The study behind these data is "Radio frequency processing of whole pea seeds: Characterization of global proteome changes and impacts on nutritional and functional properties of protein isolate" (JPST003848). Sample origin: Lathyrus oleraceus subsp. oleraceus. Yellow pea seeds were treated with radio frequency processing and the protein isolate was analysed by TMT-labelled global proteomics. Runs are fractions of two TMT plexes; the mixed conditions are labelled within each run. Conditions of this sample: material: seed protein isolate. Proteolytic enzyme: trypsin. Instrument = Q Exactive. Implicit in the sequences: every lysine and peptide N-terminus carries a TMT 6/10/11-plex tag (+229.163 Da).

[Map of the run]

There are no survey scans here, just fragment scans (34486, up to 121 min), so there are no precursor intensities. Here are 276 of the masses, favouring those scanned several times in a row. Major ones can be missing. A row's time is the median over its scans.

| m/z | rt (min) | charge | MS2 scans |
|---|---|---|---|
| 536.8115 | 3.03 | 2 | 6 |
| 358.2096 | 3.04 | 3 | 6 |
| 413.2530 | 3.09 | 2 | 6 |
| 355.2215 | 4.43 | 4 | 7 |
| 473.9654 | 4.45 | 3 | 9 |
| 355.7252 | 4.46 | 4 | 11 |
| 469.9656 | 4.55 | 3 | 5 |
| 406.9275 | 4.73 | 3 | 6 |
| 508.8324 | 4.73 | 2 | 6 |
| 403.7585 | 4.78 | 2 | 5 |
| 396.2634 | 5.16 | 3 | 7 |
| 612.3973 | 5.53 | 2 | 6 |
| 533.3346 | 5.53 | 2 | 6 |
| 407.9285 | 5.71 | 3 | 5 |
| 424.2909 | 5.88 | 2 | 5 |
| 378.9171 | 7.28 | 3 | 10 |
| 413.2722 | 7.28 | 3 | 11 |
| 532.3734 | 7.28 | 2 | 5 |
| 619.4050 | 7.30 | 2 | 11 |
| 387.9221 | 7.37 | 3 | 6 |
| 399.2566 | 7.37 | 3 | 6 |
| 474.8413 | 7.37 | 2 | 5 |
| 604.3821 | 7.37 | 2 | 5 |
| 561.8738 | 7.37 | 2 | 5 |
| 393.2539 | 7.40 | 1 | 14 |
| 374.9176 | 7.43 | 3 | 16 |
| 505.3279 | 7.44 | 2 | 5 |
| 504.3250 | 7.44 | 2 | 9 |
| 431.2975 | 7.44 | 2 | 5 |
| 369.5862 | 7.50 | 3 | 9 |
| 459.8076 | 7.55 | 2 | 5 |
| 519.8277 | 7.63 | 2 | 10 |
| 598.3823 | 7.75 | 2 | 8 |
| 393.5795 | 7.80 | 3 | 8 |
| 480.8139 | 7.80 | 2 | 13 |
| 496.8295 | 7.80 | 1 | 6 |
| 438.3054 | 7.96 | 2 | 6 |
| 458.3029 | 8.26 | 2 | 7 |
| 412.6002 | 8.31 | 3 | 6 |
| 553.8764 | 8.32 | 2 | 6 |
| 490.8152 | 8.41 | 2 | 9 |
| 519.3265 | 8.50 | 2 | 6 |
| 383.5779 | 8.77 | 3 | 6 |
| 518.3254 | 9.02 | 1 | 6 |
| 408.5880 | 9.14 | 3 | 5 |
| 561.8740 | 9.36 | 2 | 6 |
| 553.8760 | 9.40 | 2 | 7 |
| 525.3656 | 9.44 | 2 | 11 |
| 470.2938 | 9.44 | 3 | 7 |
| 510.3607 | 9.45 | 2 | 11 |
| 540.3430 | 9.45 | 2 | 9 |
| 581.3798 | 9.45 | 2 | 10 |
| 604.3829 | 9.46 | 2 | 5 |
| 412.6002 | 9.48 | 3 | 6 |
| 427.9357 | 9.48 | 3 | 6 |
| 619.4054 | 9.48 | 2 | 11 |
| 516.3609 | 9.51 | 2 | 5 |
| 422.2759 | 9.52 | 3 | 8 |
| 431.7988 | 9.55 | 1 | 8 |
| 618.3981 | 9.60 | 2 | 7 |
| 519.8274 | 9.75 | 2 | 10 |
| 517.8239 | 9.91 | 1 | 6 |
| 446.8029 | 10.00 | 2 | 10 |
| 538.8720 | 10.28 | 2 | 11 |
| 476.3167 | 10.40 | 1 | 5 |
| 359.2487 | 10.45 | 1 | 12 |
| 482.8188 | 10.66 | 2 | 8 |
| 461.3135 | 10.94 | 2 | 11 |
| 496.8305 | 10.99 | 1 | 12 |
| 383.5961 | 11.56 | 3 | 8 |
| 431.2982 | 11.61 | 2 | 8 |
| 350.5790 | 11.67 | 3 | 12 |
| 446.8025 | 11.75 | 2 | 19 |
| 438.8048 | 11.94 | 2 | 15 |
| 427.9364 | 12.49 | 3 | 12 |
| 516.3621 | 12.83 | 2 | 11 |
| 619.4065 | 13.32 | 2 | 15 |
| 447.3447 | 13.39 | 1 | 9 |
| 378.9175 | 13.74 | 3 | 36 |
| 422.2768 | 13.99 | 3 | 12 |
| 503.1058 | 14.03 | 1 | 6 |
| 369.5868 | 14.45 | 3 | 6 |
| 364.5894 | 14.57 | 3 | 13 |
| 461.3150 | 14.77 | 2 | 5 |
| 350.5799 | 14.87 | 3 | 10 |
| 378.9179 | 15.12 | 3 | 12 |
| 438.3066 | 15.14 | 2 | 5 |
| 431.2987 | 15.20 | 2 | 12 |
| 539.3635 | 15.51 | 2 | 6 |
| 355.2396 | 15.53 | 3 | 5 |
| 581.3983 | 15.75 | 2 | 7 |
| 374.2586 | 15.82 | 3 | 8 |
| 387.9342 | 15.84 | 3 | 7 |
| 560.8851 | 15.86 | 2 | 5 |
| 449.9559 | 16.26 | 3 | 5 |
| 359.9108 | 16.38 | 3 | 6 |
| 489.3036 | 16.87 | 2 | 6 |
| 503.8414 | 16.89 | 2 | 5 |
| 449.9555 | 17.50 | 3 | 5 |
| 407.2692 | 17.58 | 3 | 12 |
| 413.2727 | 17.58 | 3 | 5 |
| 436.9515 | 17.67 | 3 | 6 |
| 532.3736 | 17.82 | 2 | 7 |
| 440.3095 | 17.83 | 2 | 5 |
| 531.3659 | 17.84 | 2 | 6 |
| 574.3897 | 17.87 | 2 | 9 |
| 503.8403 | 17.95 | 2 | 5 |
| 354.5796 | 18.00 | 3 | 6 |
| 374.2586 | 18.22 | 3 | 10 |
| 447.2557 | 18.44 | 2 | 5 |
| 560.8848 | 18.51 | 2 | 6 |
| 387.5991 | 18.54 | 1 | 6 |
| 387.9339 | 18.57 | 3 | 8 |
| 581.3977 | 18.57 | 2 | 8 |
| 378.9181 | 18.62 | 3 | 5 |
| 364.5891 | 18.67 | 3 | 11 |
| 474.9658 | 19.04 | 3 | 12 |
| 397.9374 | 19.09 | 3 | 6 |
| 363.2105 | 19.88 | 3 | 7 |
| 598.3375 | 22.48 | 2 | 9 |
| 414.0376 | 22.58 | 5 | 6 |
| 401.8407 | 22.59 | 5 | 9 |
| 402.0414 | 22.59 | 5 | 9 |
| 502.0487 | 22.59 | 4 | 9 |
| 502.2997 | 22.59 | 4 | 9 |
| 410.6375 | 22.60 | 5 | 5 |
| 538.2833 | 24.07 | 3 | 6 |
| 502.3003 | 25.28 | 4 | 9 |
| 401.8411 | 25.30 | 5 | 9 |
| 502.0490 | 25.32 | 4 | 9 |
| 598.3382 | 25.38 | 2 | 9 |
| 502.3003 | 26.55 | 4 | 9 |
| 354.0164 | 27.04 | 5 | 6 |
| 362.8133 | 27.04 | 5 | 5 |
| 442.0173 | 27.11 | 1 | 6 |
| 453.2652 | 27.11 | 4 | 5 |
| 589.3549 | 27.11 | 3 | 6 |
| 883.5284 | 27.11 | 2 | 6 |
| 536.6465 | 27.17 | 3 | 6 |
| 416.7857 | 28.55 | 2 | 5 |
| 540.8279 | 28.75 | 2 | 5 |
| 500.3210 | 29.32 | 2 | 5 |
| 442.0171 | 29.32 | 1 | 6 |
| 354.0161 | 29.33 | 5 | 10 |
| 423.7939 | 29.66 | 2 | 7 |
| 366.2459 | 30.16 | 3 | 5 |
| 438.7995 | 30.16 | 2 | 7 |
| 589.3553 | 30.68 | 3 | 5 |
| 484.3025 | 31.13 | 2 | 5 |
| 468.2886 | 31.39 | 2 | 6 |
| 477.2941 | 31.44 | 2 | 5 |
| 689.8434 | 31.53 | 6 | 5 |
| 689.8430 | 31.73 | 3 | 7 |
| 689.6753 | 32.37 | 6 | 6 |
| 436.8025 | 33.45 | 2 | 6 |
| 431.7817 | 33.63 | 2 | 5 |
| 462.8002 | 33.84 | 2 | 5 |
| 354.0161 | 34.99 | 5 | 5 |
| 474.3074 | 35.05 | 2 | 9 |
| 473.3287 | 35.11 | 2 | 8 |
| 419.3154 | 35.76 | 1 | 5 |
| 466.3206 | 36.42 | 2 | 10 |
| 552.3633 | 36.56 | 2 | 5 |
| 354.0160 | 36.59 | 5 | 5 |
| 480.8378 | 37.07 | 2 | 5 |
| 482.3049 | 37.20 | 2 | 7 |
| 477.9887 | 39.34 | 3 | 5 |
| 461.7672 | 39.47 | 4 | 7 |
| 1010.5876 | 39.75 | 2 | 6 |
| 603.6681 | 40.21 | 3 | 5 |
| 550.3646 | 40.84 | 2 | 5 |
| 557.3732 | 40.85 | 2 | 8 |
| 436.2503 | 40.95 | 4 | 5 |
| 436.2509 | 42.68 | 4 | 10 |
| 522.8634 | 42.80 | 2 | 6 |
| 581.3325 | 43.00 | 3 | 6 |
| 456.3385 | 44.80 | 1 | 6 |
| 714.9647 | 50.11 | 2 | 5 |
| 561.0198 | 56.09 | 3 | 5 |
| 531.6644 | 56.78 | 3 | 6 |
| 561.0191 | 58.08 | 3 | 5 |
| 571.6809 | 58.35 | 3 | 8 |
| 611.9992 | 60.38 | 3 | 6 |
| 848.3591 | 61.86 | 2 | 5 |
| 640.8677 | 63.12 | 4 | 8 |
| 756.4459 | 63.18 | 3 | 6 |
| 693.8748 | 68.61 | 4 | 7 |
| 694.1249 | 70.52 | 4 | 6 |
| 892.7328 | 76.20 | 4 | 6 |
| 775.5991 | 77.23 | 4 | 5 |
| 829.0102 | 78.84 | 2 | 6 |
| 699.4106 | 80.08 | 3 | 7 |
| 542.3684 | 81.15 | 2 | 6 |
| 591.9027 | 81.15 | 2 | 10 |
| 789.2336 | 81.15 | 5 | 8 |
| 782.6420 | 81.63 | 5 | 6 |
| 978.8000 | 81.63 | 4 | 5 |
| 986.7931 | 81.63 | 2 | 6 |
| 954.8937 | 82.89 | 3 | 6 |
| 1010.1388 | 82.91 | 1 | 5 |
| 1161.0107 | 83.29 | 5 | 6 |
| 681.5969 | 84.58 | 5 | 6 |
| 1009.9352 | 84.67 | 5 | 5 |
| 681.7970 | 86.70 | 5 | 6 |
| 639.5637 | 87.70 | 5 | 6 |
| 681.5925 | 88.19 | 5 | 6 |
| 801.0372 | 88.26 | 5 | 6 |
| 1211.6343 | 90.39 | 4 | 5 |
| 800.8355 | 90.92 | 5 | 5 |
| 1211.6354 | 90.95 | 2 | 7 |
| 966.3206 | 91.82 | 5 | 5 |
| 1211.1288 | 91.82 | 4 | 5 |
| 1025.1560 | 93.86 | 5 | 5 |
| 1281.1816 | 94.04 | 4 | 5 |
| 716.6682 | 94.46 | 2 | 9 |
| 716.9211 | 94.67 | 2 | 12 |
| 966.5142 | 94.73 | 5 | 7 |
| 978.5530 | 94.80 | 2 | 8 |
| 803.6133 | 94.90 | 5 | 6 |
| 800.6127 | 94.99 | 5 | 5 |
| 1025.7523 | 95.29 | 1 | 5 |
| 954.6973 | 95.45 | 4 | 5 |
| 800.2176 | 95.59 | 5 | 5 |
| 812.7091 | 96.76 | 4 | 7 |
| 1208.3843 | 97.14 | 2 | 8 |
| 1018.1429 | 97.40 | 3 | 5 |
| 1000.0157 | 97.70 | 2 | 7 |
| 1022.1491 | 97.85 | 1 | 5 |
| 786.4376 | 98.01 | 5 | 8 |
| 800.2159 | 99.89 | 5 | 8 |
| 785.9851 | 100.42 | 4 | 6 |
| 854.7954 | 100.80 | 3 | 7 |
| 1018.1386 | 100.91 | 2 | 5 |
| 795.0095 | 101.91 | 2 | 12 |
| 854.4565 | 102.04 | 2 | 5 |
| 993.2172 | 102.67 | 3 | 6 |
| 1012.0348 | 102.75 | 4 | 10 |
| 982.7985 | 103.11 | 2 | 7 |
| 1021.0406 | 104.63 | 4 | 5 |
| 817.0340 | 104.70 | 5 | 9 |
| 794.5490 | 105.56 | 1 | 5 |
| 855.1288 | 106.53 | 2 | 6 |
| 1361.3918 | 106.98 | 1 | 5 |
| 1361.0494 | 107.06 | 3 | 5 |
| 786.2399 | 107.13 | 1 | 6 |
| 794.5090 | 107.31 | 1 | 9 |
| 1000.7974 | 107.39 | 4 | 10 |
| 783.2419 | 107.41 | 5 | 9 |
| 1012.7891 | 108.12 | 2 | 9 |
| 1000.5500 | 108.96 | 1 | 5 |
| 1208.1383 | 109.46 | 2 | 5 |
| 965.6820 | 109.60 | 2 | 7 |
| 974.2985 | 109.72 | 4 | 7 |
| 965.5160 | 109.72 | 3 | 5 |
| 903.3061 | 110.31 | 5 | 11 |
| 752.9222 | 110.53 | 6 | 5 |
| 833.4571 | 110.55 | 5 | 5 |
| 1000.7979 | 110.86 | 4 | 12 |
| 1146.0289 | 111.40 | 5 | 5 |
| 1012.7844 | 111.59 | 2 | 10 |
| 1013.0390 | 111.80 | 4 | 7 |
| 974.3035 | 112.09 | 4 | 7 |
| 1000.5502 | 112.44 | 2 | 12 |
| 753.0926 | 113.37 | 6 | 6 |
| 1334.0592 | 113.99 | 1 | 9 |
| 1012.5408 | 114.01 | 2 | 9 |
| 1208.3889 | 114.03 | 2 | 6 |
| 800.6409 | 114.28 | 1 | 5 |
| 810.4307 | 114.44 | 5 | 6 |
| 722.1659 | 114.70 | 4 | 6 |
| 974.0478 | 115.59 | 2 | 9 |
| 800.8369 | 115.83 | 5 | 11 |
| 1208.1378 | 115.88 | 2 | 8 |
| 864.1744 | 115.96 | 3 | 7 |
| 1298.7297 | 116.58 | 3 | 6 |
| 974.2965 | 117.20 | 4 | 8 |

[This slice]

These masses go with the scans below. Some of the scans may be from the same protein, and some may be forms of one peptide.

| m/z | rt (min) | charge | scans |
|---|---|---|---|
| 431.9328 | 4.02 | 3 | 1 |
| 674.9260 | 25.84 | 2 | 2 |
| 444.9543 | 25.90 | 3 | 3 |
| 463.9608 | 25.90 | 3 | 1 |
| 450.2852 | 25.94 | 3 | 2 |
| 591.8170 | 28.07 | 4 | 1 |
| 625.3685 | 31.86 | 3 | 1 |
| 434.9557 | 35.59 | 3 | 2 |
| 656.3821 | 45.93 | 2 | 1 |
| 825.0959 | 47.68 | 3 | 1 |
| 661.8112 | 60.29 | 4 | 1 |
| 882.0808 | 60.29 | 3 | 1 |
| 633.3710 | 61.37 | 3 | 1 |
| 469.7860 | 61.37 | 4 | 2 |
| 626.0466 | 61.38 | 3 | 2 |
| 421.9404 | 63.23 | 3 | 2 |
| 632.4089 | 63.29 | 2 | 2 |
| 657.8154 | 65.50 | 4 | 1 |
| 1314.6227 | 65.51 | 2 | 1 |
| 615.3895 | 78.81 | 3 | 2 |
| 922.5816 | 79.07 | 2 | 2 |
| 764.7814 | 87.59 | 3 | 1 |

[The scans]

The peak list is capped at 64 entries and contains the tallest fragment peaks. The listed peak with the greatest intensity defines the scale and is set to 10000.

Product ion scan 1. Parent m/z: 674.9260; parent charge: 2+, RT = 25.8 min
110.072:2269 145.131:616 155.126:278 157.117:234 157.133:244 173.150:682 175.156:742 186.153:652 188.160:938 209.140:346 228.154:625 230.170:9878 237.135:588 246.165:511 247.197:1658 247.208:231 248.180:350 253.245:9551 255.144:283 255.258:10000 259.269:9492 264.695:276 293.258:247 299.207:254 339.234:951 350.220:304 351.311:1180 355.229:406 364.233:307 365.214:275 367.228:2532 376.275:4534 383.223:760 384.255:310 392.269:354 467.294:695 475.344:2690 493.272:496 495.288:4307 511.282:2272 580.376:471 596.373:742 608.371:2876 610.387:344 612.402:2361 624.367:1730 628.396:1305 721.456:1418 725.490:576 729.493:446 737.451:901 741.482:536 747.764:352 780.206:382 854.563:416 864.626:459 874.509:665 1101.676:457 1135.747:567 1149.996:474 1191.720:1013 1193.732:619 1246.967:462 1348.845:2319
Rank 1: HQIIH(+15.99)VK, probability 75%
From: Cupin type-1 domain-containing protein (KIW84_032049, A0A9D4XTC5), if the peptide is right
Matched peaks: 376.275 -> y1, 475.344 -> y2, 628.396 -> y3, 741.482 -> y4, 854.563 -> y5, 367.228 -> b1, 495.288 -> b2, 608.371 -> b3, 721.456 -> b4, 874.509 -> b5, 610.387 -> y3-H2O, 339.234 -> a1, 467.294 -> a2, 580.376 -> a3, 1348.845 -> prec, 110.072 -> imm. H, 230.170 -> whole tag

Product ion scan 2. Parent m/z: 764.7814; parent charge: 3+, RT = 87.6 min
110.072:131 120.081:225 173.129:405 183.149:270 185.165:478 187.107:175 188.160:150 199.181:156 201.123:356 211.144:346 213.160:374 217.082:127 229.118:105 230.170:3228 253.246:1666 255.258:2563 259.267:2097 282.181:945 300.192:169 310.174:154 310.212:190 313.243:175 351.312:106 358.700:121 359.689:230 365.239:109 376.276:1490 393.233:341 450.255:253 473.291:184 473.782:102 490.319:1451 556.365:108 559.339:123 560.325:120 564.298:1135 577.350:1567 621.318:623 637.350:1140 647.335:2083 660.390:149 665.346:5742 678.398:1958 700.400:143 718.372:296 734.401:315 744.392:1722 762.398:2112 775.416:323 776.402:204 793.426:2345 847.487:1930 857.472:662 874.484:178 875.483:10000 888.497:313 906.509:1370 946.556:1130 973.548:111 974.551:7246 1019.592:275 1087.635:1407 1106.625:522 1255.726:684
Rank 1: YGNTPLVIVSLLDTSNK, probability 99%
From: Cupin type-1 domain-containing protein (KIW84_032049, A0A9D4XTC5)
Matched peaks: 376.276 -> y1, 490.319 -> y2, 577.350 -> y3, 678.398 -> y4, 793.426 -> y5, 906.509 -> y6, 1019.592 -> y7, 1106.625 -> y8, 393.233 -> b1, 450.255 -> b2, 564.298 -> b3, 665.346 -> b4, 762.398 -> b5, 875.483 -> b6, 974.551 -> b7, 1087.635 -> b8, 473.291 -> y2-NH3, 559.339 -> y3-H2O, 560.325 -> y3-NH3, 660.390 -> y4-H2O, 775.416 -> y5-H2O, 776.402 -> y5-NH3, 888.497 -> y6-H2O, 647.335 -> b4-H2O, 744.392 -> b5-H2O, 857.472 -> b6-H2O, 1255.726 -> b10-H2O, 365.239 -> a1, 637.350 -> a4, 734.401 -> a5, 847.487 -> a6, 946.556 -> a7, 173.129 -> SL-CO internal, 183.149 -> PL-CO internal, 185.165 -> LV-CO internal, 187.107 -> VS internal, 201.123 -> SL internal, 211.144 -> PL internal, 213.160 -> LV internal, 217.082 -> DT internal, 229.118 -> LD internal, 282.181 -> IVS-H2O internal, 300.192 -> IVS internal, 310.212 -> PLV internal, 230.170 -> whole tag

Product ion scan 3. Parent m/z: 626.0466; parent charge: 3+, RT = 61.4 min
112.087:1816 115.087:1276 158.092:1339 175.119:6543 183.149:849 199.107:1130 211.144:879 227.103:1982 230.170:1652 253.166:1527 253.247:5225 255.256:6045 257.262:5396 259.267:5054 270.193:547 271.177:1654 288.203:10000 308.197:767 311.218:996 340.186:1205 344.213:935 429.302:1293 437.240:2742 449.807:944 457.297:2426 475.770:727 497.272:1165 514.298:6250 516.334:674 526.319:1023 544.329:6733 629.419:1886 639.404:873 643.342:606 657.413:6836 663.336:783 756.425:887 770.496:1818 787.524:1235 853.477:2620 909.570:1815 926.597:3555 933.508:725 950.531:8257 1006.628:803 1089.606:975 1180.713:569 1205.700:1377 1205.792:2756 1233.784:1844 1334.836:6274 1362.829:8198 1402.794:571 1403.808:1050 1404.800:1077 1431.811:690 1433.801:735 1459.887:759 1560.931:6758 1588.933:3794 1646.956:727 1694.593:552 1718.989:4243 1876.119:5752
Rank 1: GGLSLIRPPLEPEIR, probability 99%
From: Cupin type-1 domain-containing protein (KIW84_032049, A0A9D4XTC5)
Matched peaks: 175.119 -> y1, 288.203 -> y2, 514.298 -> y4, 643.342 -> y5, 756.425 -> y6, 853.477 -> y7, 950.531 -> y8, 475.770 -> y8 2+, 344.213 -> b2, 457.297 -> b3, 544.329 -> b4, 657.413 -> b5, 770.496 -> b6, 926.597 -> b7, 1233.784 -> b10, 1362.829 -> b11, 1459.887 -> b12, 1588.933 -> b13, 158.092 -> y1-NH3, 270.193 -> y2-H2O, 271.177 -> y2-NH3, 497.272 -> y4-NH3, 933.508 -> y8-NH3, 1089.606 -> y9-NH3, 1402.794 -> y12-NH3, 526.319 -> b4-H2O, 639.404 -> b5-H2O, 909.570 -> b7-NH3, 1006.628 -> b8-NH3, 429.302 -> a3, 516.334 -> a4, 629.419 -> a5, 1205.792 -> a10, 1334.836 -> a11, 1560.931 -> a13, 1876.119 -> prec, 183.149 -> PL-CO internal, 199.107 -> EP-CO internal, 211.144 -> PL internal, 227.103 -> EP internal, 308.197 -> PPL internal, 340.186 -> PLE internal, 437.240 -> PPLE internal, 663.336 -> PPLEPE internal, 112.087 -> imm. R-NH3, 230.170 -> whole tag

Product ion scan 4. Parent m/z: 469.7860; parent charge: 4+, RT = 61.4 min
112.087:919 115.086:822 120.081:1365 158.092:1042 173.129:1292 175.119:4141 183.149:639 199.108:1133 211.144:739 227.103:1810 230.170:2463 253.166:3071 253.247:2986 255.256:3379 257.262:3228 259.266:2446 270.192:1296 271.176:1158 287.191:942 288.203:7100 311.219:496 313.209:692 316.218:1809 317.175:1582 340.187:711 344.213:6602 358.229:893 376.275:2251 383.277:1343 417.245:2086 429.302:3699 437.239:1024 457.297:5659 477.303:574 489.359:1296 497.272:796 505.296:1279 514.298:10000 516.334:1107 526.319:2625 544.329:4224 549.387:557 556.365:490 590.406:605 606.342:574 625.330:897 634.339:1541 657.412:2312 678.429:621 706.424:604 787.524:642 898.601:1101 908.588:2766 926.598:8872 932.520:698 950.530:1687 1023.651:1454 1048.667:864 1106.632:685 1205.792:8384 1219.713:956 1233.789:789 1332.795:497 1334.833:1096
The same neutral mass as scan 3, at another charge and at about the same time. Recurring here: that scan's b4, b5, b7, b10, y1, y2, y4 and y8.
Rank 1: GGLSLIRPPLEPEIR, probability 99%
From: Cupin type-1 domain-containing protein (KIW84_032049, A0A9D4XTC5)
Matched peaks: 175.119 -> y1, 288.203 -> y2, 417.245 -> y3, 514.298 -> y4, 950.530 -> y8, 1106.632 -> y9, 1219.713 -> y10, 1332.795 -> y11, 287.191 -> b1, 344.213 -> b2, 457.297 -> b3, 544.329 -> b4, 657.412 -> b5, 926.598 -> b7, 1023.651 -> b8, 1233.789 -> b10, 158.092 -> y1-NH3, 270.192 -> y2-H2O, 271.176 -> y2-NH3, 497.272 -> y4-NH3, 625.330 -> y5-H2O, 932.520 -> y8-H2O, 526.319 -> b4-H2O, 908.588 -> b7-H2O, 316.218 -> a2, 429.302 -> a3, 516.334 -> a4, 898.601 -> a7, 1205.792 -> a10, 183.149 -> PL-CO internal, 199.108 -> EP-CO internal, 211.144 -> PL internal, 227.103 -> EP internal, 340.187 -> PLE internal, 383.277 -> LIR internal, 437.239 -> PPLE internal, 112.087 -> imm. R-NH3, 230.170 -> whole tag

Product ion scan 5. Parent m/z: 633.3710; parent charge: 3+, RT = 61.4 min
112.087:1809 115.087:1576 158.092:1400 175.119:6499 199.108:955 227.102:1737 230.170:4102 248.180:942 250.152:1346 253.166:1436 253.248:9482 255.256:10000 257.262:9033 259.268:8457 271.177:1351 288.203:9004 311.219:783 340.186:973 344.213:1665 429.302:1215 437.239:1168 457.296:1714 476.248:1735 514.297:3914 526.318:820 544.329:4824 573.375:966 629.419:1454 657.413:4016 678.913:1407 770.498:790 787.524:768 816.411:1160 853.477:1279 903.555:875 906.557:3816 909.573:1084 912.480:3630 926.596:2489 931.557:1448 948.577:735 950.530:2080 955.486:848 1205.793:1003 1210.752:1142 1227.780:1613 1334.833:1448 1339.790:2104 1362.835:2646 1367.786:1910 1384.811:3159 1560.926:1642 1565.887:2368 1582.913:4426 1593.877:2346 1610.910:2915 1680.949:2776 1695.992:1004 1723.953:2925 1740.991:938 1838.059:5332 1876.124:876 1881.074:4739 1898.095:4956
Rank 1: unknown

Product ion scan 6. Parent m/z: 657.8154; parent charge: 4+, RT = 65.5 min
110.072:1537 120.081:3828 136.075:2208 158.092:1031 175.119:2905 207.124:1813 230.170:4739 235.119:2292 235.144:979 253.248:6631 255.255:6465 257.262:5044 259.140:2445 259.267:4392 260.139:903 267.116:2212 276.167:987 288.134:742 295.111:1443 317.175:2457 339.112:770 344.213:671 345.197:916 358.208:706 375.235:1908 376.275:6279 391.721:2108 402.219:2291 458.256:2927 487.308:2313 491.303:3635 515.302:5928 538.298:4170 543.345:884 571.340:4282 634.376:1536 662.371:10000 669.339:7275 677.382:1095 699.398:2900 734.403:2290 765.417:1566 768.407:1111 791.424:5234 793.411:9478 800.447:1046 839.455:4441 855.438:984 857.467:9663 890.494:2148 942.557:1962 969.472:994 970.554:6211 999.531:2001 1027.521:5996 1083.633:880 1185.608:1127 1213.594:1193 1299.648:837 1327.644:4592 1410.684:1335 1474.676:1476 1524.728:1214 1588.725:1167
Rank 1: DGIFMPHWNM(+15.99)NANSVMYVTR, probability 99%
From: Cupin type-1 domain-containing protein (KIW84_032049, A0A9D4XTC5)
Matched peaks: 175.119 -> y1, 276.167 -> y2, 375.235 -> y3, 538.298 -> y4, 669.339 -> y5, 768.407 -> y6, 855.438 -> y7, 345.197 -> b1, 402.219 -> b2, 515.302 -> b3, 662.371 -> b4, 793.411 -> b5, 1027.521 -> b7, 1213.594 -> b8, 1327.644 -> b9, 1474.676 -> b10, 1588.725 -> b11, 158.092 -> y1-NH3, 259.140 -> y2-NH3, 358.208 -> y3-NH3, 1410.684 -> b10-CH4SO, 1524.728 -> b11-CH4SO, 487.308 -> a3, 634.376 -> a4, 765.417 -> a5, 999.531 -> a7, 1185.608 -> a8, 1299.648 -> a9, 207.124 -> PH-CO internal, 235.119 -> PH internal, 267.116 -> MY-CO internal, 295.111 -> MY internal, 110.072 -> imm. H, 120.081 -> imm. F, 136.075 -> imm. Y, 230.170 -> whole tag
Likely also present: NNLQTGLIVGGWDK [z=3] - 376.275 -> y1, 458.256 -> b2, 491.303 -> y2, 571.340 -> b3, 677.382 -> y3, 699.398 -> b4, 734.403 -> y4, 791.424 -> y5, 800.447 -> b5, 857.467 -> b6, 890.494 -> y6, 970.554 -> b7, 1083.633 -> b8

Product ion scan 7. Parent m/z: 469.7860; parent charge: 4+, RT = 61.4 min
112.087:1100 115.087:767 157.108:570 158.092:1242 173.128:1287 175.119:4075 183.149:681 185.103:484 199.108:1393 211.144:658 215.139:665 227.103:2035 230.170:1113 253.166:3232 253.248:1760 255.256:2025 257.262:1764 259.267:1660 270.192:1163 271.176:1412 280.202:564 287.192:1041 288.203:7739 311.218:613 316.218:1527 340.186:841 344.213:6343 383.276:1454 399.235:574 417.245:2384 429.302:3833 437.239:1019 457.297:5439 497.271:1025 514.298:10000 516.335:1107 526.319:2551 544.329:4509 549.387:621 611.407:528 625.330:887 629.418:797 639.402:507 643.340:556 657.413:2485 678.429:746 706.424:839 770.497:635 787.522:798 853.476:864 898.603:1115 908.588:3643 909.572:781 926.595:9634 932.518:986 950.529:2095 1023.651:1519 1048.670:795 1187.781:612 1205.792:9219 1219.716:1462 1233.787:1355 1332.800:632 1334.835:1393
The same precursor as scan 4 and at about the same time. The peaks in common include scan 4's b10, y1, y2, y3, y4, y8, y10 and y11.
Rank 1: GGLSLIRPPLEPEIR, probability 99%
From: Cupin type-1 domain-containing protein (KIW84_032049, A0A9D4XTC5)
Matched peaks: 175.119 -> y1, 288.203 -> y2, 417.245 -> y3, 514.298 -> y4, 643.340 -> y5, 853.476 -> y7, 950.529 -> y8, 1219.716 -> y10, 1332.800 -> y11, 287.192 -> b1, 344.213 -> b2, 457.297 -> b3, 544.329 -> b4, 657.413 -> b5, 770.497 -> b6, 926.595 -> b7, 1023.651 -> b8, 1233.787 -> b10, 157.108 -> y1-H2O, 158.092 -> y1-NH3, 270.192 -> y2-H2O, 271.176 -> y2-NH3, 399.235 -> y3-H2O, 497.271 -> y4-NH3, 625.330 -> y5-H2O, 932.518 -> y8-H2O, 526.319 -> b4-H2O, 639.402 -> b5-H2O, 908.588 -> b7-H2O, 909.572 -> b7-NH3, 316.218 -> a2, 429.302 -> a3, 516.335 -> a4, 629.418 -> a5, 898.603 -> a7, 1205.792 -> a10, 183.149 -> PL-CO internal, 199.108 -> EP-CO internal, 211.144 -> PL internal, 227.103 -> EP internal, 340.186 -> PLE internal, 383.276 -> LIR internal, 437.239 -> PPLE internal, 112.087 -> imm. R-NH3, 230.170 -> whole tag

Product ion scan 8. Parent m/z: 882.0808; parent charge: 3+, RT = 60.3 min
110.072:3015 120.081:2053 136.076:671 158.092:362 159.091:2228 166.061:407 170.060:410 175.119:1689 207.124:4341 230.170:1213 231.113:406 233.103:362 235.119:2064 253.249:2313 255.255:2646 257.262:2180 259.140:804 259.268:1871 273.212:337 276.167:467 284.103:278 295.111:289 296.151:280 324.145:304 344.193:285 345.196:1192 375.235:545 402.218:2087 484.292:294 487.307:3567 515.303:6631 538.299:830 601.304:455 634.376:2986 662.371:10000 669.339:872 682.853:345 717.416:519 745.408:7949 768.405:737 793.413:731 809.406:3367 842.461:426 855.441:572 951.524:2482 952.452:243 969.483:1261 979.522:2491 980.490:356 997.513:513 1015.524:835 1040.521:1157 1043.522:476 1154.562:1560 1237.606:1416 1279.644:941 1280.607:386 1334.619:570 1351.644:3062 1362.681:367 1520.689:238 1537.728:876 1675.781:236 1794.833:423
Relative to scan 6, this peptide measures about 15.99 Da heavier. Shared peaks include that scan's b4, y1, y2, y3, y4, y5, y6 and y7. Shifted by that mass: scan 6's b5 to 809.406, b7 to 1043.522.
Rank 1: DGIFM(+15.99)PHWNM(+15.99)NANSVMYVTR, probability 99%
From: Cupin type-1 domain-containing protein (KIW84_032049, A0A9D4XTC5)
Matched peaks: 175.119 -> y1, 276.167 -> y2, 375.235 -> y3, 538.299 -> y4, 669.339 -> y5, 768.405 -> y6, 855.441 -> y7, 969.483 -> y8, 1040.521 -> y9, 1154.562 -> y10, 345.196 -> b1, 402.218 -> b2, 515.303 -> b3, 662.371 -> b4, 809.406 -> b5, 1043.522 -> b7, 158.092 -> y1-NH3, 259.140 -> y2-NH3, 952.452 -> y8-NH3, 1237.606 -> y11-CH4SO, 1351.644 -> y12-CH4SO, 1537.728 -> y13-CH4SO, 745.408 -> b5-CH4SO, 842.461 -> b6-CH4SO, 979.522 -> b7-CH4SO, 1279.644 -> b9-CH4SO, 487.307 -> a3, 634.376 -> a4, 1015.524 -> a7, 207.124 -> PH-CO internal, 235.119 -> PH internal, 295.111 -> FM(+15.99) internal, 296.151 -> HW-CO internal, 324.145 -> HW internal, 110.072 -> imm. H, 120.081 -> imm. F, 136.076 -> imm. Y, 159.091 -> imm. W, 230.170 -> whole tag

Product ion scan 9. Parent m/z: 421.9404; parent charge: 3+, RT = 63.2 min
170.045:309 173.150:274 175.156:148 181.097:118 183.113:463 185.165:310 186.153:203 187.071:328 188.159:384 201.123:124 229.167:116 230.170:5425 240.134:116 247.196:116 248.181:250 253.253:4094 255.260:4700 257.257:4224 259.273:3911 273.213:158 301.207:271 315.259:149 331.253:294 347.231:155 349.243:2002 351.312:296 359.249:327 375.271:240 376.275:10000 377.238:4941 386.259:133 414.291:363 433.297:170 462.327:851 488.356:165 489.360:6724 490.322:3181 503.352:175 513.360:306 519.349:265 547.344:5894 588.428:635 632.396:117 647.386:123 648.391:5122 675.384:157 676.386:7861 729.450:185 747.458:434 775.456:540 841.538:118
Rank 1: FLGEVLK, probability 98%
From: Cupin type-1 domain-containing protein (KIW84_032049, A0A9D4XTC5)
Matched peaks: 376.275 -> y1, 489.360 -> y2, 588.428 -> y3, 377.238 -> b1, 490.322 -> b2, 547.344 -> b3, 676.386 -> b4, 775.456 -> b5, 359.249 -> y1-NH3, 349.243 -> a1, 462.327 -> a2, 519.349 -> a3, 648.391 -> a4, 747.458 -> a5, 187.071 -> GE internal, 230.170 -> whole tag

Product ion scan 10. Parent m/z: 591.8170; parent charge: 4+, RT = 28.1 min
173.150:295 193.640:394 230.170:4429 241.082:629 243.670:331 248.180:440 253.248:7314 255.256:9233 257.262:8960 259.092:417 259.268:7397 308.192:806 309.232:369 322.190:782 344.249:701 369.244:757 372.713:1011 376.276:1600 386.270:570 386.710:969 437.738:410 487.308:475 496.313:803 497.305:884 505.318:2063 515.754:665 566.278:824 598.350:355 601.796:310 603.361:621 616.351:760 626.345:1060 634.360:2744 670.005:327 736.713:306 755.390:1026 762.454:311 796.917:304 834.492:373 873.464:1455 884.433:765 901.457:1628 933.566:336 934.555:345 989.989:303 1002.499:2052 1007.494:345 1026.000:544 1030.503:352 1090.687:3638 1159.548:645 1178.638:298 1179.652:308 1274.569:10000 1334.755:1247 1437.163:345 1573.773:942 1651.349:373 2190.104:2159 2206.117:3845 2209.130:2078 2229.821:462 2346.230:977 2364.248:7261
Rank 1: RQEEEEEDVKEEK, probability 99%
From: Cupin type-1 domain-containing protein (KIW84_032049, A0A9D4XTC5)
Matched peaks: 376.276 -> y1, 505.318 -> y2, 634.360 -> y3, 496.313 -> y4 2+, 1090.687 -> y5, 603.361 -> y6 2+, 1334.755 -> y7, 796.917 -> y9 2+, 989.989 -> y12 2+, 386.270 -> b1, 193.640 -> b1 2+, 322.190 -> b3 2+, 386.710 -> b4 2+, 901.457 -> b5, 1030.503 -> b6, 515.754 -> b6 2+, 1159.548 -> b7, 1274.569 -> b8, 487.308 -> y2-H2O, 616.351 -> y3-H2O, 497.305 -> b2-NH3, 626.345 -> b3-NH3, 755.390 -> b4-NH3, 884.433 -> b5-NH3, 873.464 -> a5, 1002.499 -> a6, 2364.248 -> prec, 230.170 -> whole tag

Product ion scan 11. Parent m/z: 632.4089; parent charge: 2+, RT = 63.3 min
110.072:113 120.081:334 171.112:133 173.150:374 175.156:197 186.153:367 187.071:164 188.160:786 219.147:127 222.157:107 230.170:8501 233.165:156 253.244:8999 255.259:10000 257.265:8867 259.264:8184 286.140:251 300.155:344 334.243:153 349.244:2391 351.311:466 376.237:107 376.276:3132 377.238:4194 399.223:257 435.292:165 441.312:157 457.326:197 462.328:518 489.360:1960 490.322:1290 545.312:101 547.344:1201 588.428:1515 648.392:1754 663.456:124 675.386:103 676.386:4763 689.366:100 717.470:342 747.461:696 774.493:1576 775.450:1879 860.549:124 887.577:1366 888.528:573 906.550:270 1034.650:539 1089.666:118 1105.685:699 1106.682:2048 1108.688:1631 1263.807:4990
The same neutral mass as scan 9, at another charge and at about the same time. The peaks in common include that scan's b1, b2, b3, b4, b5, y1, y2 and y3.
Rank 1: FLGEVLK, probability 99%
From: Cupin type-1 domain-containing protein (KIW84_032049, A0A9D4XTC5)
Matched peaks: 376.276 -> y1, 489.360 -> y2, 588.428 -> y3, 717.470 -> y4, 774.493 -> y5, 887.577 -> y6, 377.238 -> b1, 490.322 -> b2, 547.344 -> b3, 676.386 -> b4, 775.450 -> b5, 349.244 -> a1, 462.328 -> a2, 648.392 -> a4, 747.461 -> a5, 1263.807 -> prec, 286.140 -> GEV internal, 300.155 -> LGE internal, 399.223 -> LGEV internal, 120.081 -> imm. F, 230.170 -> whole tag

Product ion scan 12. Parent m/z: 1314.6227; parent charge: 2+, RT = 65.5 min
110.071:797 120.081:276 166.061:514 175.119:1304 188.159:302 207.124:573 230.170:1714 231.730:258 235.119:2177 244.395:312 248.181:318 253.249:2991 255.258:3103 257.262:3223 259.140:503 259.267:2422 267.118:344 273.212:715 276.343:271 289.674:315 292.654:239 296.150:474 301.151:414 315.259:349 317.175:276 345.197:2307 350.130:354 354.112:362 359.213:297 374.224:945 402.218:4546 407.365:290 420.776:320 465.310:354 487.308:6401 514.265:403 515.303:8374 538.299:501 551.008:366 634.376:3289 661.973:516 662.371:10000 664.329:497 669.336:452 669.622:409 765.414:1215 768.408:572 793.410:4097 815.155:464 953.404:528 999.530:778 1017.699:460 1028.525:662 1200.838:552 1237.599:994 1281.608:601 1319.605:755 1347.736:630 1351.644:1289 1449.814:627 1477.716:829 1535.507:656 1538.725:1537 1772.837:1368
Same neutral mass as scan 6, at another charge and at about the same time. Shared peaks include scan 6's b2, b3, b4, b5, y1, y4, y5 and y6.
Rank 1: DGIFMPHWNM(+15.99)NANSVMYVTR, probability 90%
From: Cupin type-1 domain-containing protein (KIW84_032049, A0A9D4XTC5)
Matched peaks: 175.119 -> y1, 538.299 -> y4, 669.336 -> y5, 768.408 -> y6, 345.197 -> b1, 402.218 -> b2, 515.303 -> b3, 662.371 -> b4, 793.410 -> b5, 259.140 -> y2-NH3, 1237.599 -> y11-CH4SO, 1351.644 -> y12-CH4SO, 374.224 -> a2, 487.308 -> a3, 634.376 -> a4, 765.414 -> a5, 207.124 -> PH-CO internal, 235.119 -> PH internal, 301.151 -> NSV internal, 110.071 -> imm. H, 120.081 -> imm. F, 230.170 -> whole tag

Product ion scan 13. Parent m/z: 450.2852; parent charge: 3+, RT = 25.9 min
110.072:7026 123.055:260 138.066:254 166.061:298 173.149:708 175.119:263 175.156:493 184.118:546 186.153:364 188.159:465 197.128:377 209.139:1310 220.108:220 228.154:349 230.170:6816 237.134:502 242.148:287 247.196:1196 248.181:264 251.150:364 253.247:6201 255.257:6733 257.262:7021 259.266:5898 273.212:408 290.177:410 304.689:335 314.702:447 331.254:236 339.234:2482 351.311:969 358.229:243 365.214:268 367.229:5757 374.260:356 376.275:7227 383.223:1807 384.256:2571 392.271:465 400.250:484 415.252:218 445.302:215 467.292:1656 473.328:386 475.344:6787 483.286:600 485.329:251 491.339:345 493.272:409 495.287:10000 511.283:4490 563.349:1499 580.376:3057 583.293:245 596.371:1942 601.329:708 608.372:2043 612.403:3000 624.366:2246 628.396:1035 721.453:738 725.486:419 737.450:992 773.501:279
Rank 1: H(+15.99)QIIHVK, probability 45%; or HQIIH(+15.99)VK, probability 10%
The peaks do not settle the modification site.
From: Cupin type-1 domain-containing protein (KIW84_032049, A0A9D4XTC5), if the peptide is right
Matched peaks (best match): 376.275 -> y1, 475.344 -> y2, 612.403 -> y3, 725.486 -> y4, 383.223 -> b1, 511.283 -> b2, 624.366 -> b3, 737.450 -> b4, 493.272 -> b2-H2O, 483.286 -> a2, 596.371 -> a3, 110.072 -> imm. H, 230.170 -> whole tag

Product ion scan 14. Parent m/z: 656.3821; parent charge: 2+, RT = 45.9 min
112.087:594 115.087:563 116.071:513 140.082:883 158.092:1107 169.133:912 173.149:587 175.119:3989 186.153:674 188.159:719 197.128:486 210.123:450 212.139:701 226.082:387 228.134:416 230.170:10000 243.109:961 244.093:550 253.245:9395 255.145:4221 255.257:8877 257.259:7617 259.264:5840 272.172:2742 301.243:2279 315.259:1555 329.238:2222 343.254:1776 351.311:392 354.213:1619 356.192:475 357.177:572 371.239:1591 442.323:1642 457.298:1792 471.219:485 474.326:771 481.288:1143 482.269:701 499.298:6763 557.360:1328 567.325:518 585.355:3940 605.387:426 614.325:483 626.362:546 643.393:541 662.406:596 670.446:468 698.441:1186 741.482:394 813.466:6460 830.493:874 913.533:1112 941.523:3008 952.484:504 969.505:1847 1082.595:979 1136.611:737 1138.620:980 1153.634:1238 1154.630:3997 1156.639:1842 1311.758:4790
Rank 1: LNQLDQVPR, probability 99%
From: Cupin type-1 domain-containing protein (KIW84_032049, A0A9D4XTC5)
Matched peaks: 175.119 -> y1, 272.172 -> y2, 371.239 -> y3, 499.298 -> y4, 614.325 -> y5, 969.505 -> y8, 343.254 -> b1, 457.298 -> b2, 585.355 -> b3, 698.441 -> b4, 813.466 -> b5, 941.523 -> b6, 158.092 -> y1-NH3, 255.145 -> y2-NH3, 354.213 -> y3-NH3, 481.288 -> y4-H2O, 482.269 -> y4-NH3, 952.484 -> y8-NH3, 315.259 -> a1, 557.360 -> a3, 670.446 -> a4, 913.533 -> a6, 1311.758 -> prec, 356.192 -> NQL internal, 357.177 -> QLD internal, 471.219 -> NQLD internal, 112.087 -> imm. R-NH3, 230.170 -> whole tag

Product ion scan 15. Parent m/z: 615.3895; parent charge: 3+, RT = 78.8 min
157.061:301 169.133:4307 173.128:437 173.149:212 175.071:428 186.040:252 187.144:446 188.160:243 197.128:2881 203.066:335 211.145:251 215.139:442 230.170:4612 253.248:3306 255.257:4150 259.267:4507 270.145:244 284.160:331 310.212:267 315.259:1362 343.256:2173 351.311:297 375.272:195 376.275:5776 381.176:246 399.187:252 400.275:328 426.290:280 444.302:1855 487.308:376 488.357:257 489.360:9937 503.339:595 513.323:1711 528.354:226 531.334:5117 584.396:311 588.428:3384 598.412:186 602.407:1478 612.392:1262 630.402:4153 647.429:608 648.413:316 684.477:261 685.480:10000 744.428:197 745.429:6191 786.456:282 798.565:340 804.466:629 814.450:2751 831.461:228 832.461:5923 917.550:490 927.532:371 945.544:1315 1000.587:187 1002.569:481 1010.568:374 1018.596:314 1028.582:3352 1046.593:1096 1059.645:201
Rank 1: ITSVN(+0.98)SLTLPVLK, probability 99%
From: Cupin type-1 domain-containing protein (KIW84_032049, A0A9D4XTC5)
Matched peaks: 376.275 -> y1, 489.360 -> y2, 588.428 -> y3, 685.480 -> y4, 798.565 -> y5, 343.256 -> b1, 444.302 -> b2, 531.334 -> b3, 630.402 -> b4, 745.429 -> b5, 832.461 -> b6, 945.544 -> b7, 1046.593 -> b8, 648.413 -> y10-H2O 2+, 426.290 -> b2-H2O, 513.323 -> b3-H2O, 612.392 -> b4-H2O, 814.450 -> b6-H2O, 927.532 -> b7-H2O, 1028.582 -> b8-H2O, 315.259 -> a1, 503.339 -> a3, 602.407 -> a4, 804.466 -> a6, 917.550 -> a7, 1018.596 -> a8, 169.133 -> PV-CO internal, 175.071 -> N(+0.98)S-CO internal, 187.144 -> LT-CO internal, 197.128 -> PV internal, 203.066 -> N(+0.98)S internal, 211.145 -> LP internal, 215.139 -> LT internal, 310.212 -> LPV internal, 230.170 -> whole tag

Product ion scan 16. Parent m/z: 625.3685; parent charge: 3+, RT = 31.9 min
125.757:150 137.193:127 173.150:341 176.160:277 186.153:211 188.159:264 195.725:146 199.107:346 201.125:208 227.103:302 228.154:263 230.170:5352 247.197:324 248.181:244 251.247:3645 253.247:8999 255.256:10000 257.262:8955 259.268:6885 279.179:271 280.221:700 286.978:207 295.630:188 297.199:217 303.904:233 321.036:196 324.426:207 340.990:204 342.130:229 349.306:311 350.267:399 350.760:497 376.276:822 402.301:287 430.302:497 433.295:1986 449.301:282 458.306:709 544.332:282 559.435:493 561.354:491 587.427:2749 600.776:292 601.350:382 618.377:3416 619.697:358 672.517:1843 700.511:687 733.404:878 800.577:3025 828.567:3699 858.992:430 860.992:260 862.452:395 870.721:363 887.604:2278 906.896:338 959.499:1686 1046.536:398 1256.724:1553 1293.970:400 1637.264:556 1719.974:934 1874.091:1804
Rank 1: KLQSPEDGQGK, probability 99%
From: Cupin type-1 domain-containing protein (KIW84_032049, A0A9D4XTC5)
Matched peaks: 376.276 -> y1, 433.295 -> y2, 561.354 -> y3, 618.377 -> y4, 733.404 -> y5, 862.452 -> y6, 959.499 -> y7, 1046.536 -> y8, 587.427 -> b1, 700.511 -> b2, 350.760 -> b2 2+, 828.567 -> b3, 458.306 -> b4 2+, 1256.724 -> b7, 544.332 -> y3-NH3, 601.350 -> y4-NH3, 449.301 -> b4-H2O 2+, 559.435 -> a1, 672.517 -> a2, 800.577 -> a3, 619.697 -> prec-NH3 3+, 1874.091 -> prec, 342.130 -> PED internal, 230.170 -> whole tag

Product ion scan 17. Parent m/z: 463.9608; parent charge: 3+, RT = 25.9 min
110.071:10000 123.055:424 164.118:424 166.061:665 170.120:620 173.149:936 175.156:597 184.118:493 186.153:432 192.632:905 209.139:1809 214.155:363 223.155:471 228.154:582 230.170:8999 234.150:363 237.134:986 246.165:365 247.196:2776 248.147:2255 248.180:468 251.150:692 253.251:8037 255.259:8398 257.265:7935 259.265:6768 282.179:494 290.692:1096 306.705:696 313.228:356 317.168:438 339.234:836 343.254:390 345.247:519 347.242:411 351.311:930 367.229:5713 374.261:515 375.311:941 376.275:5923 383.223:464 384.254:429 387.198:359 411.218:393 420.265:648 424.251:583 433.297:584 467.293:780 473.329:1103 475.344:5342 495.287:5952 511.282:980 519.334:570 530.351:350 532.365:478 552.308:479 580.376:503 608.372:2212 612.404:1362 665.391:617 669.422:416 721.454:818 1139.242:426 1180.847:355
Rank 1: HQIIHVKG, probability 98%
From: Cupin type-1 domain-containing protein (KIW84_032049, A0A9D4XTC5)
Matched peaks: 433.297 -> y2, 532.365 -> y3, 669.422 -> y4, 367.229 -> b1, 184.118 -> b1 2+, 495.287 -> b2, 248.147 -> b2 2+, 608.372 -> b3, 721.454 -> b4, 339.234 -> a1, 467.293 -> a2, 580.376 -> a3, 110.071 -> imm. H, 230.170 -> whole tag

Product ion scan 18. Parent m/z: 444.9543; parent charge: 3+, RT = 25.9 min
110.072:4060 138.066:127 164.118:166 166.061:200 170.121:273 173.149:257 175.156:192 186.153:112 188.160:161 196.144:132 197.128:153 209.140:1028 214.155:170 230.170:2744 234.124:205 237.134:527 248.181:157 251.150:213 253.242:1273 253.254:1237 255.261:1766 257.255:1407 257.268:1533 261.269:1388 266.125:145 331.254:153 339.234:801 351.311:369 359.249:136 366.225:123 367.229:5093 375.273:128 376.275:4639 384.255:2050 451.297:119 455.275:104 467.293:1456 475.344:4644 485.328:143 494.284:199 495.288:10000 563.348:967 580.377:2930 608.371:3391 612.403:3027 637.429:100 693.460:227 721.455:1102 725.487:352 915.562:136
Against scan 17, the neutral mass is about 57.02 Da lighter. The peaks in common include that scan's b1, b2, b3 and b4. Shifted by that mass: that scan's y2 to 376.275 (y1 here), y3 to 475.344 (y2 here), y4 to 612.403 (y3 here).
Rank 1: HQIIHVK, probability 99%
From: Cupin type-1 domain-containing protein (KIW84_032049, A0A9D4XTC5)
Matched peaks: 376.275 -> y1, 475.344 -> y2, 612.403 -> y3, 725.487 -> y4, 367.229 -> b1, 495.288 -> b2, 608.371 -> b3, 721.455 -> b4, 359.249 -> y1-NH3, 339.234 -> a1, 467.293 -> a2, 580.377 -> a3, 693.460 -> a4, 209.140 -> HV-CO internal, 237.134 -> HV internal, 251.150 -> IH internal, 110.072 -> imm. H, 230.170 -> whole tag

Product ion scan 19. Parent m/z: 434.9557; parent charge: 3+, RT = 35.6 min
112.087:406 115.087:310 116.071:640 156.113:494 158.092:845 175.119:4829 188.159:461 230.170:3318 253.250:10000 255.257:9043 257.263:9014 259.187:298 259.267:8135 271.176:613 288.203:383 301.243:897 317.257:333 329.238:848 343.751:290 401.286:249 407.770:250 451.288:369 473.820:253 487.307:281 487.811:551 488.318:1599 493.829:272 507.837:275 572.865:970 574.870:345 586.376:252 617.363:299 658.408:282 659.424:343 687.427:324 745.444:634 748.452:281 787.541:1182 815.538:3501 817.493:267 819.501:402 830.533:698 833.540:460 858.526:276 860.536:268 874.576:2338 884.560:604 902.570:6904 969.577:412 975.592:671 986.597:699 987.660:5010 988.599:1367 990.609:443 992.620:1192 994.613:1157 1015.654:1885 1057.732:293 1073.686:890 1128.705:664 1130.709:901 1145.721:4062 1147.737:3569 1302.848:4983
Rank 1: VKESIIR, probability 99%
From: Cupin type-1 domain-containing protein (KIW84_032049, A0A9D4XTC5)
Matched peaks: 175.119 -> y1, 288.203 -> y2, 401.286 -> y3, 488.318 -> y4, 617.363 -> y5, 487.811 -> y6 2+, 329.238 -> b1, 343.751 -> b2 2+, 815.538 -> b3, 902.570 -> b4, 1015.654 -> b5, 158.092 -> y1-NH3, 271.176 -> y2-NH3, 884.560 -> b4-H2O, 301.243 -> a1, 787.541 -> a3, 874.576 -> a4, 987.660 -> a5, 1302.848 -> prec, 687.427 -> KESI internal, 112.087 -> imm. R-NH3, 230.170 -> whole tag

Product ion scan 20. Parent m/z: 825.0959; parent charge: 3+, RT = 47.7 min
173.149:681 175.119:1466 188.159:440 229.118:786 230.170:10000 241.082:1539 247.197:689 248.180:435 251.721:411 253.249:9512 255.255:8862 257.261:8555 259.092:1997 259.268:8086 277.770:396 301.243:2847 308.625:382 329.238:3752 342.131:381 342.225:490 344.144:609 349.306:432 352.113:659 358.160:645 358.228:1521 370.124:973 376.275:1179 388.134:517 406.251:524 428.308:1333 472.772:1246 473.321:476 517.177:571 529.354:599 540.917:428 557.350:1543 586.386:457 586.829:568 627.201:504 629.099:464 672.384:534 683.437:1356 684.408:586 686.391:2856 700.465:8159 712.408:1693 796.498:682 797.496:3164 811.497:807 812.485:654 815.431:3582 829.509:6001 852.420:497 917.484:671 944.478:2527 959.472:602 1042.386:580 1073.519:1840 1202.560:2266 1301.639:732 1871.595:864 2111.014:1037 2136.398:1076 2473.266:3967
Rank 1: VVEEEEEEVVEDEPGKR(+14.02), probability 30%
From: Cupin type-1 domain-containing protein (KIW84_032049, A0A9D4XTC5), if the peptide is right
Matched peaks: 700.465 -> y4, 829.509 -> y5, 472.772 -> y6 2+, 586.829 -> y8 2+, 329.238 -> b1, 428.308 -> b2, 557.350 -> b3, 686.391 -> b4, 815.431 -> b5, 944.478 -> b6, 1073.519 -> b7, 1202.560 -> b8, 1301.639 -> b9, 586.386 -> y3-NH3, 683.437 -> y4-NH3, 342.225 -> y4-NH3 2+, 811.497 -> y5-H2O, 812.485 -> y5-NH3, 406.251 -> y5-H2O 2+, 301.243 -> a1, 529.354 -> a3, 2473.266 -> prec, 342.131 -> DEP internal, 344.144 -> VED internal, 358.160 -> VEE internal, 370.124 -> EEE-H2O internal, 388.134 -> EEE internal, 517.177 -> EEEE internal, 230.170 -> whole tag

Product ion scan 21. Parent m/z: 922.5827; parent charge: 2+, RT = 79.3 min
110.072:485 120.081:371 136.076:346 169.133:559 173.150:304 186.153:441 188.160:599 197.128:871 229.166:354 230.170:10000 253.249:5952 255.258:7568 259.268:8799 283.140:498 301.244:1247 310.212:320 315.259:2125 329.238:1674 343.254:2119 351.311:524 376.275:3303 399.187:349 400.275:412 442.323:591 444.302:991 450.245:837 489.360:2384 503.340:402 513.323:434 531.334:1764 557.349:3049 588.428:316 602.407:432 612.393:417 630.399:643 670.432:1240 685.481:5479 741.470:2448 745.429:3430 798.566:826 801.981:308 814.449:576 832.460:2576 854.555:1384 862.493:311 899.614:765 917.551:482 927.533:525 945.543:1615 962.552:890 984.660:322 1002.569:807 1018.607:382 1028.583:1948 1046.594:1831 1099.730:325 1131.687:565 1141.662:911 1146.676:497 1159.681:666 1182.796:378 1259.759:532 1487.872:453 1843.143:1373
The same neutral mass as scan 15, at another charge. Shared peaks include scan 15's b6, b7, b8, y1, y2, y3, y4 and y5.
Rank 1: ITSVN(+0.98)SLTLPVLK, probability 99%
From: Cupin type-1 domain-containing protein (KIW84_032049, A0A9D4XTC5)
Matched peaks: 376.275 -> y1, 489.360 -> y2, 588.428 -> y3, 685.481 -> y4, 798.566 -> y5, 899.614 -> y6, 1099.730 -> y8, 343.254 -> b1, 444.302 -> b2, 531.334 -> b3, 630.399 -> b4, 745.429 -> b5, 832.460 -> b6, 945.543 -> b7, 1046.594 -> b8, 1159.681 -> b9, 513.323 -> b3-H2O, 612.393 -> b4-H2O, 814.449 -> b6-H2O, 927.533 -> b7-H2O, 1028.583 -> b8-H2O, 1141.662 -> b9-H2O, 315.259 -> a1, 503.340 -> a3, 602.407 -> a4, 917.551 -> a7, 1131.687 -> a9, 310.212 -> LPV internal, 230.170 -> whole tag

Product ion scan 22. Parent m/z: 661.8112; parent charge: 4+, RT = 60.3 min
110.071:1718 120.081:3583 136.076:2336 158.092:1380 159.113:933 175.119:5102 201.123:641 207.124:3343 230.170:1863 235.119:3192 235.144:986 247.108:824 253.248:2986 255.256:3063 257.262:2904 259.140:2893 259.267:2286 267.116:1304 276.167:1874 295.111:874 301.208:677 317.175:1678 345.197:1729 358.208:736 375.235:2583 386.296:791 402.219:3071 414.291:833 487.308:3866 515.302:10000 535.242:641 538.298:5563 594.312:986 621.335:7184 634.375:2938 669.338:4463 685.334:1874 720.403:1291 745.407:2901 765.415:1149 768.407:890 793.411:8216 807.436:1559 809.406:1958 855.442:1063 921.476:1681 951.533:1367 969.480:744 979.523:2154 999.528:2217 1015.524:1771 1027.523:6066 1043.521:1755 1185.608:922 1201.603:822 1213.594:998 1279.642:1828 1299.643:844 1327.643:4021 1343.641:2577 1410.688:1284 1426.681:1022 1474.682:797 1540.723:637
Same neutral mass as scan 8, in a different charge state and at about the same time. The peaks in common include that scan's y1, y2, y3, y4, y5, y6, y7 and y8.
Rank 1: DGIFM(+15.99)PHWNM(+15.99)NANSVMYVTR, probability 98%
From: Cupin type-1 domain-containing protein (KIW84_032049, A0A9D4XTC5)
Matched peaks: 175.119 -> y1, 276.167 -> y2, 375.235 -> y3, 538.298 -> y4, 669.338 -> y5, 768.407 -> y6, 855.442 -> y7, 969.480 -> y8, 345.197 -> b1, 402.219 -> b2, 515.302 -> b3, 809.406 -> b5, 1043.521 -> b7, 1343.641 -> b9, 158.092 -> y1-NH3, 259.140 -> y2-NH3, 358.208 -> y3-NH3, 745.407 -> b5-CH4SO, 979.523 -> b7-CH4SO, 1279.642 -> b9-CH4SO, 1426.681 -> b10-CH4SO, 1540.723 -> b11-CH4SO, 487.308 -> a3, 1015.524 -> a7, 201.123 -> VT internal, 207.124 -> PH-CO internal, 235.119 -> PH internal, 267.116 -> FM(+15.99)-CO internal, 295.111 -> FM(+15.99) internal, 535.242 -> PHWN internal, 110.071 -> imm. H, 120.081 -> imm. F, 136.076 -> imm. Y, 230.170 -> whole tag

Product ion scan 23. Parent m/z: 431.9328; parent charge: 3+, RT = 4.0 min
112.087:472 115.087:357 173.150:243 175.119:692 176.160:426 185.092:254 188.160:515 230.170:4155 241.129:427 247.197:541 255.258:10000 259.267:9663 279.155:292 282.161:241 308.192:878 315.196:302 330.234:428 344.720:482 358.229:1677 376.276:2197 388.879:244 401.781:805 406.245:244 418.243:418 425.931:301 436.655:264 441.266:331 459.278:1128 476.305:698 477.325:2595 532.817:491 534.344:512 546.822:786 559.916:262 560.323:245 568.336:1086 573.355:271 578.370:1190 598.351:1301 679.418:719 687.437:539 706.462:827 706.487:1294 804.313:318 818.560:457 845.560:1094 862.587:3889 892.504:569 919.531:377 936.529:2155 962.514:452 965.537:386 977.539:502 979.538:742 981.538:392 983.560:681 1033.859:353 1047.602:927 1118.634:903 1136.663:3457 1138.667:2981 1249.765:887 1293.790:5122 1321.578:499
Rank 1: QTRTTTK, probability 95%
From: Cupin type-1 domain-containing protein (KIW84_032049, A0A9D4XTC5)
Matched peaks: 376.276 -> y1, 477.325 -> y2, 578.370 -> y3, 679.418 -> y4, 358.229 -> b1, 459.278 -> b2, 308.192 -> b3 2+, 441.266 -> b2-H2O, 598.351 -> b3-NH3, 330.234 -> a1, 425.931 -> prec-H2O 3+, 1293.790 -> prec, 112.087 -> imm. R-NH3, 230.170 -> whole tag

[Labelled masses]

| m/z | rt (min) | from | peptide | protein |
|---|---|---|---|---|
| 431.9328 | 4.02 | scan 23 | QTRTTTK | Cupin type-1 domain-containing protein (A0A9D4XTC5) |
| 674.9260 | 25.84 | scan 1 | HQIIH(+15.99)VK (uncertain) | Cupin type-1 domain-containing protein (A0A9D4XTC5), if the peptide is right |
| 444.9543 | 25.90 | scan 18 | HQIIHVK | Cupin type-1 domain-containing protein (A0A9D4XTC5) |
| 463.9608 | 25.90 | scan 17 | HQIIHVKG | Cupin type-1 domain-containing protein (A0A9D4XTC5) |
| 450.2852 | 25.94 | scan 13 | H(+15.99)QIIHVK (only a guess) | Cupin type-1 domain-containing protein (A0A9D4XTC5), if the peptide is right |
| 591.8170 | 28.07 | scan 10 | RQEEEEEDVKEEK | Cupin type-1 domain-containing protein (A0A9D4XTC5) |
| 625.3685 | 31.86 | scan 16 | KLQSPEDGQGK | Cupin type-1 domain-containing protein (A0A9D4XTC5) |
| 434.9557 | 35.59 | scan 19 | VKESIIR | Cupin type-1 domain-containing protein (A0A9D4XTC5) |
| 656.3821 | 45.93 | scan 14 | LNQLDQVPR | Cupin type-1 domain-containing protein (A0A9D4XTC5) |
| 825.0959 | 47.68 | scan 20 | VVEEEEEEVVEDEPGKR(+14.02) (only a guess) | Cupin type-1 domain-containing protein (A0A9D4XTC5), if the peptide is right |
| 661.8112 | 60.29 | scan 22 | DGIFM(+15.99)PHWNM(+15.99)NANSVMYVTR | Cupin type-1 domain-containing protein (A0A9D4XTC5) |
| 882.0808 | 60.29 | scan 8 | DGIFM(+15.99)PHWNM(+15.99)NANSVMYVTR | Cupin type-1 domain-containing protein (A0A9D4XTC5) |
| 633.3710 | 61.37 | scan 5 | unknown | - |
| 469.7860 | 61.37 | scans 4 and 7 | GGLSLIRPPLEPEIR | Cupin type-1 domain-containing protein (A0A9D4XTC5) |
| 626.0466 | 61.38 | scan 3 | GGLSLIRPPLEPEIR | Cupin type-1 domain-containing protein (A0A9D4XTC5) |
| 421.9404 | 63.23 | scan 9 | FLGEVLK | Cupin type-1 domain-containing protein (A0A9D4XTC5) |
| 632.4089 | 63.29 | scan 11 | FLGEVLK | Cupin type-1 domain-containing protein (A0A9D4XTC5) |
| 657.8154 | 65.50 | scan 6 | DGIFMPHWNM(+15.99)NANSVMYVTR | Cupin type-1 domain-containing protein (A0A9D4XTC5) |
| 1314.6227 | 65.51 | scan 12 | DGIFMPHWNM(+15.99)NANSVMYVTR | Cupin type-1 domain-containing protein (A0A9D4XTC5) |
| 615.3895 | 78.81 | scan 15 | ITSVN(+0.98)SLTLPVLK | Cupin type-1 domain-containing protein (A0A9D4XTC5) |
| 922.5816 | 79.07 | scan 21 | ITSVN(+0.98)SLTLPVLK | Cupin type-1 domain-containing protein (A0A9D4XTC5) |
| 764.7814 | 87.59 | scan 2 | YGNTPLVIVSLLDTSNK | Cupin type-1 domain-containing protein (A0A9D4XTC5) |

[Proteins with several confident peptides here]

- Scans 2, 3, 4, 6, 7, 8, 9, 10, 11, 12, 14, 15, 16, 17, 18, 19, 21, 22 and 23: 12 peptides of Cupin type-1 domain-containing protein (KIW84_032049, A0A9D4XTC5). These scans cover residues 160-185, 222-268, 351-370, 409-421 and 435-454 of its 566 residues. Scans 1, 13 and 20 may belong here too.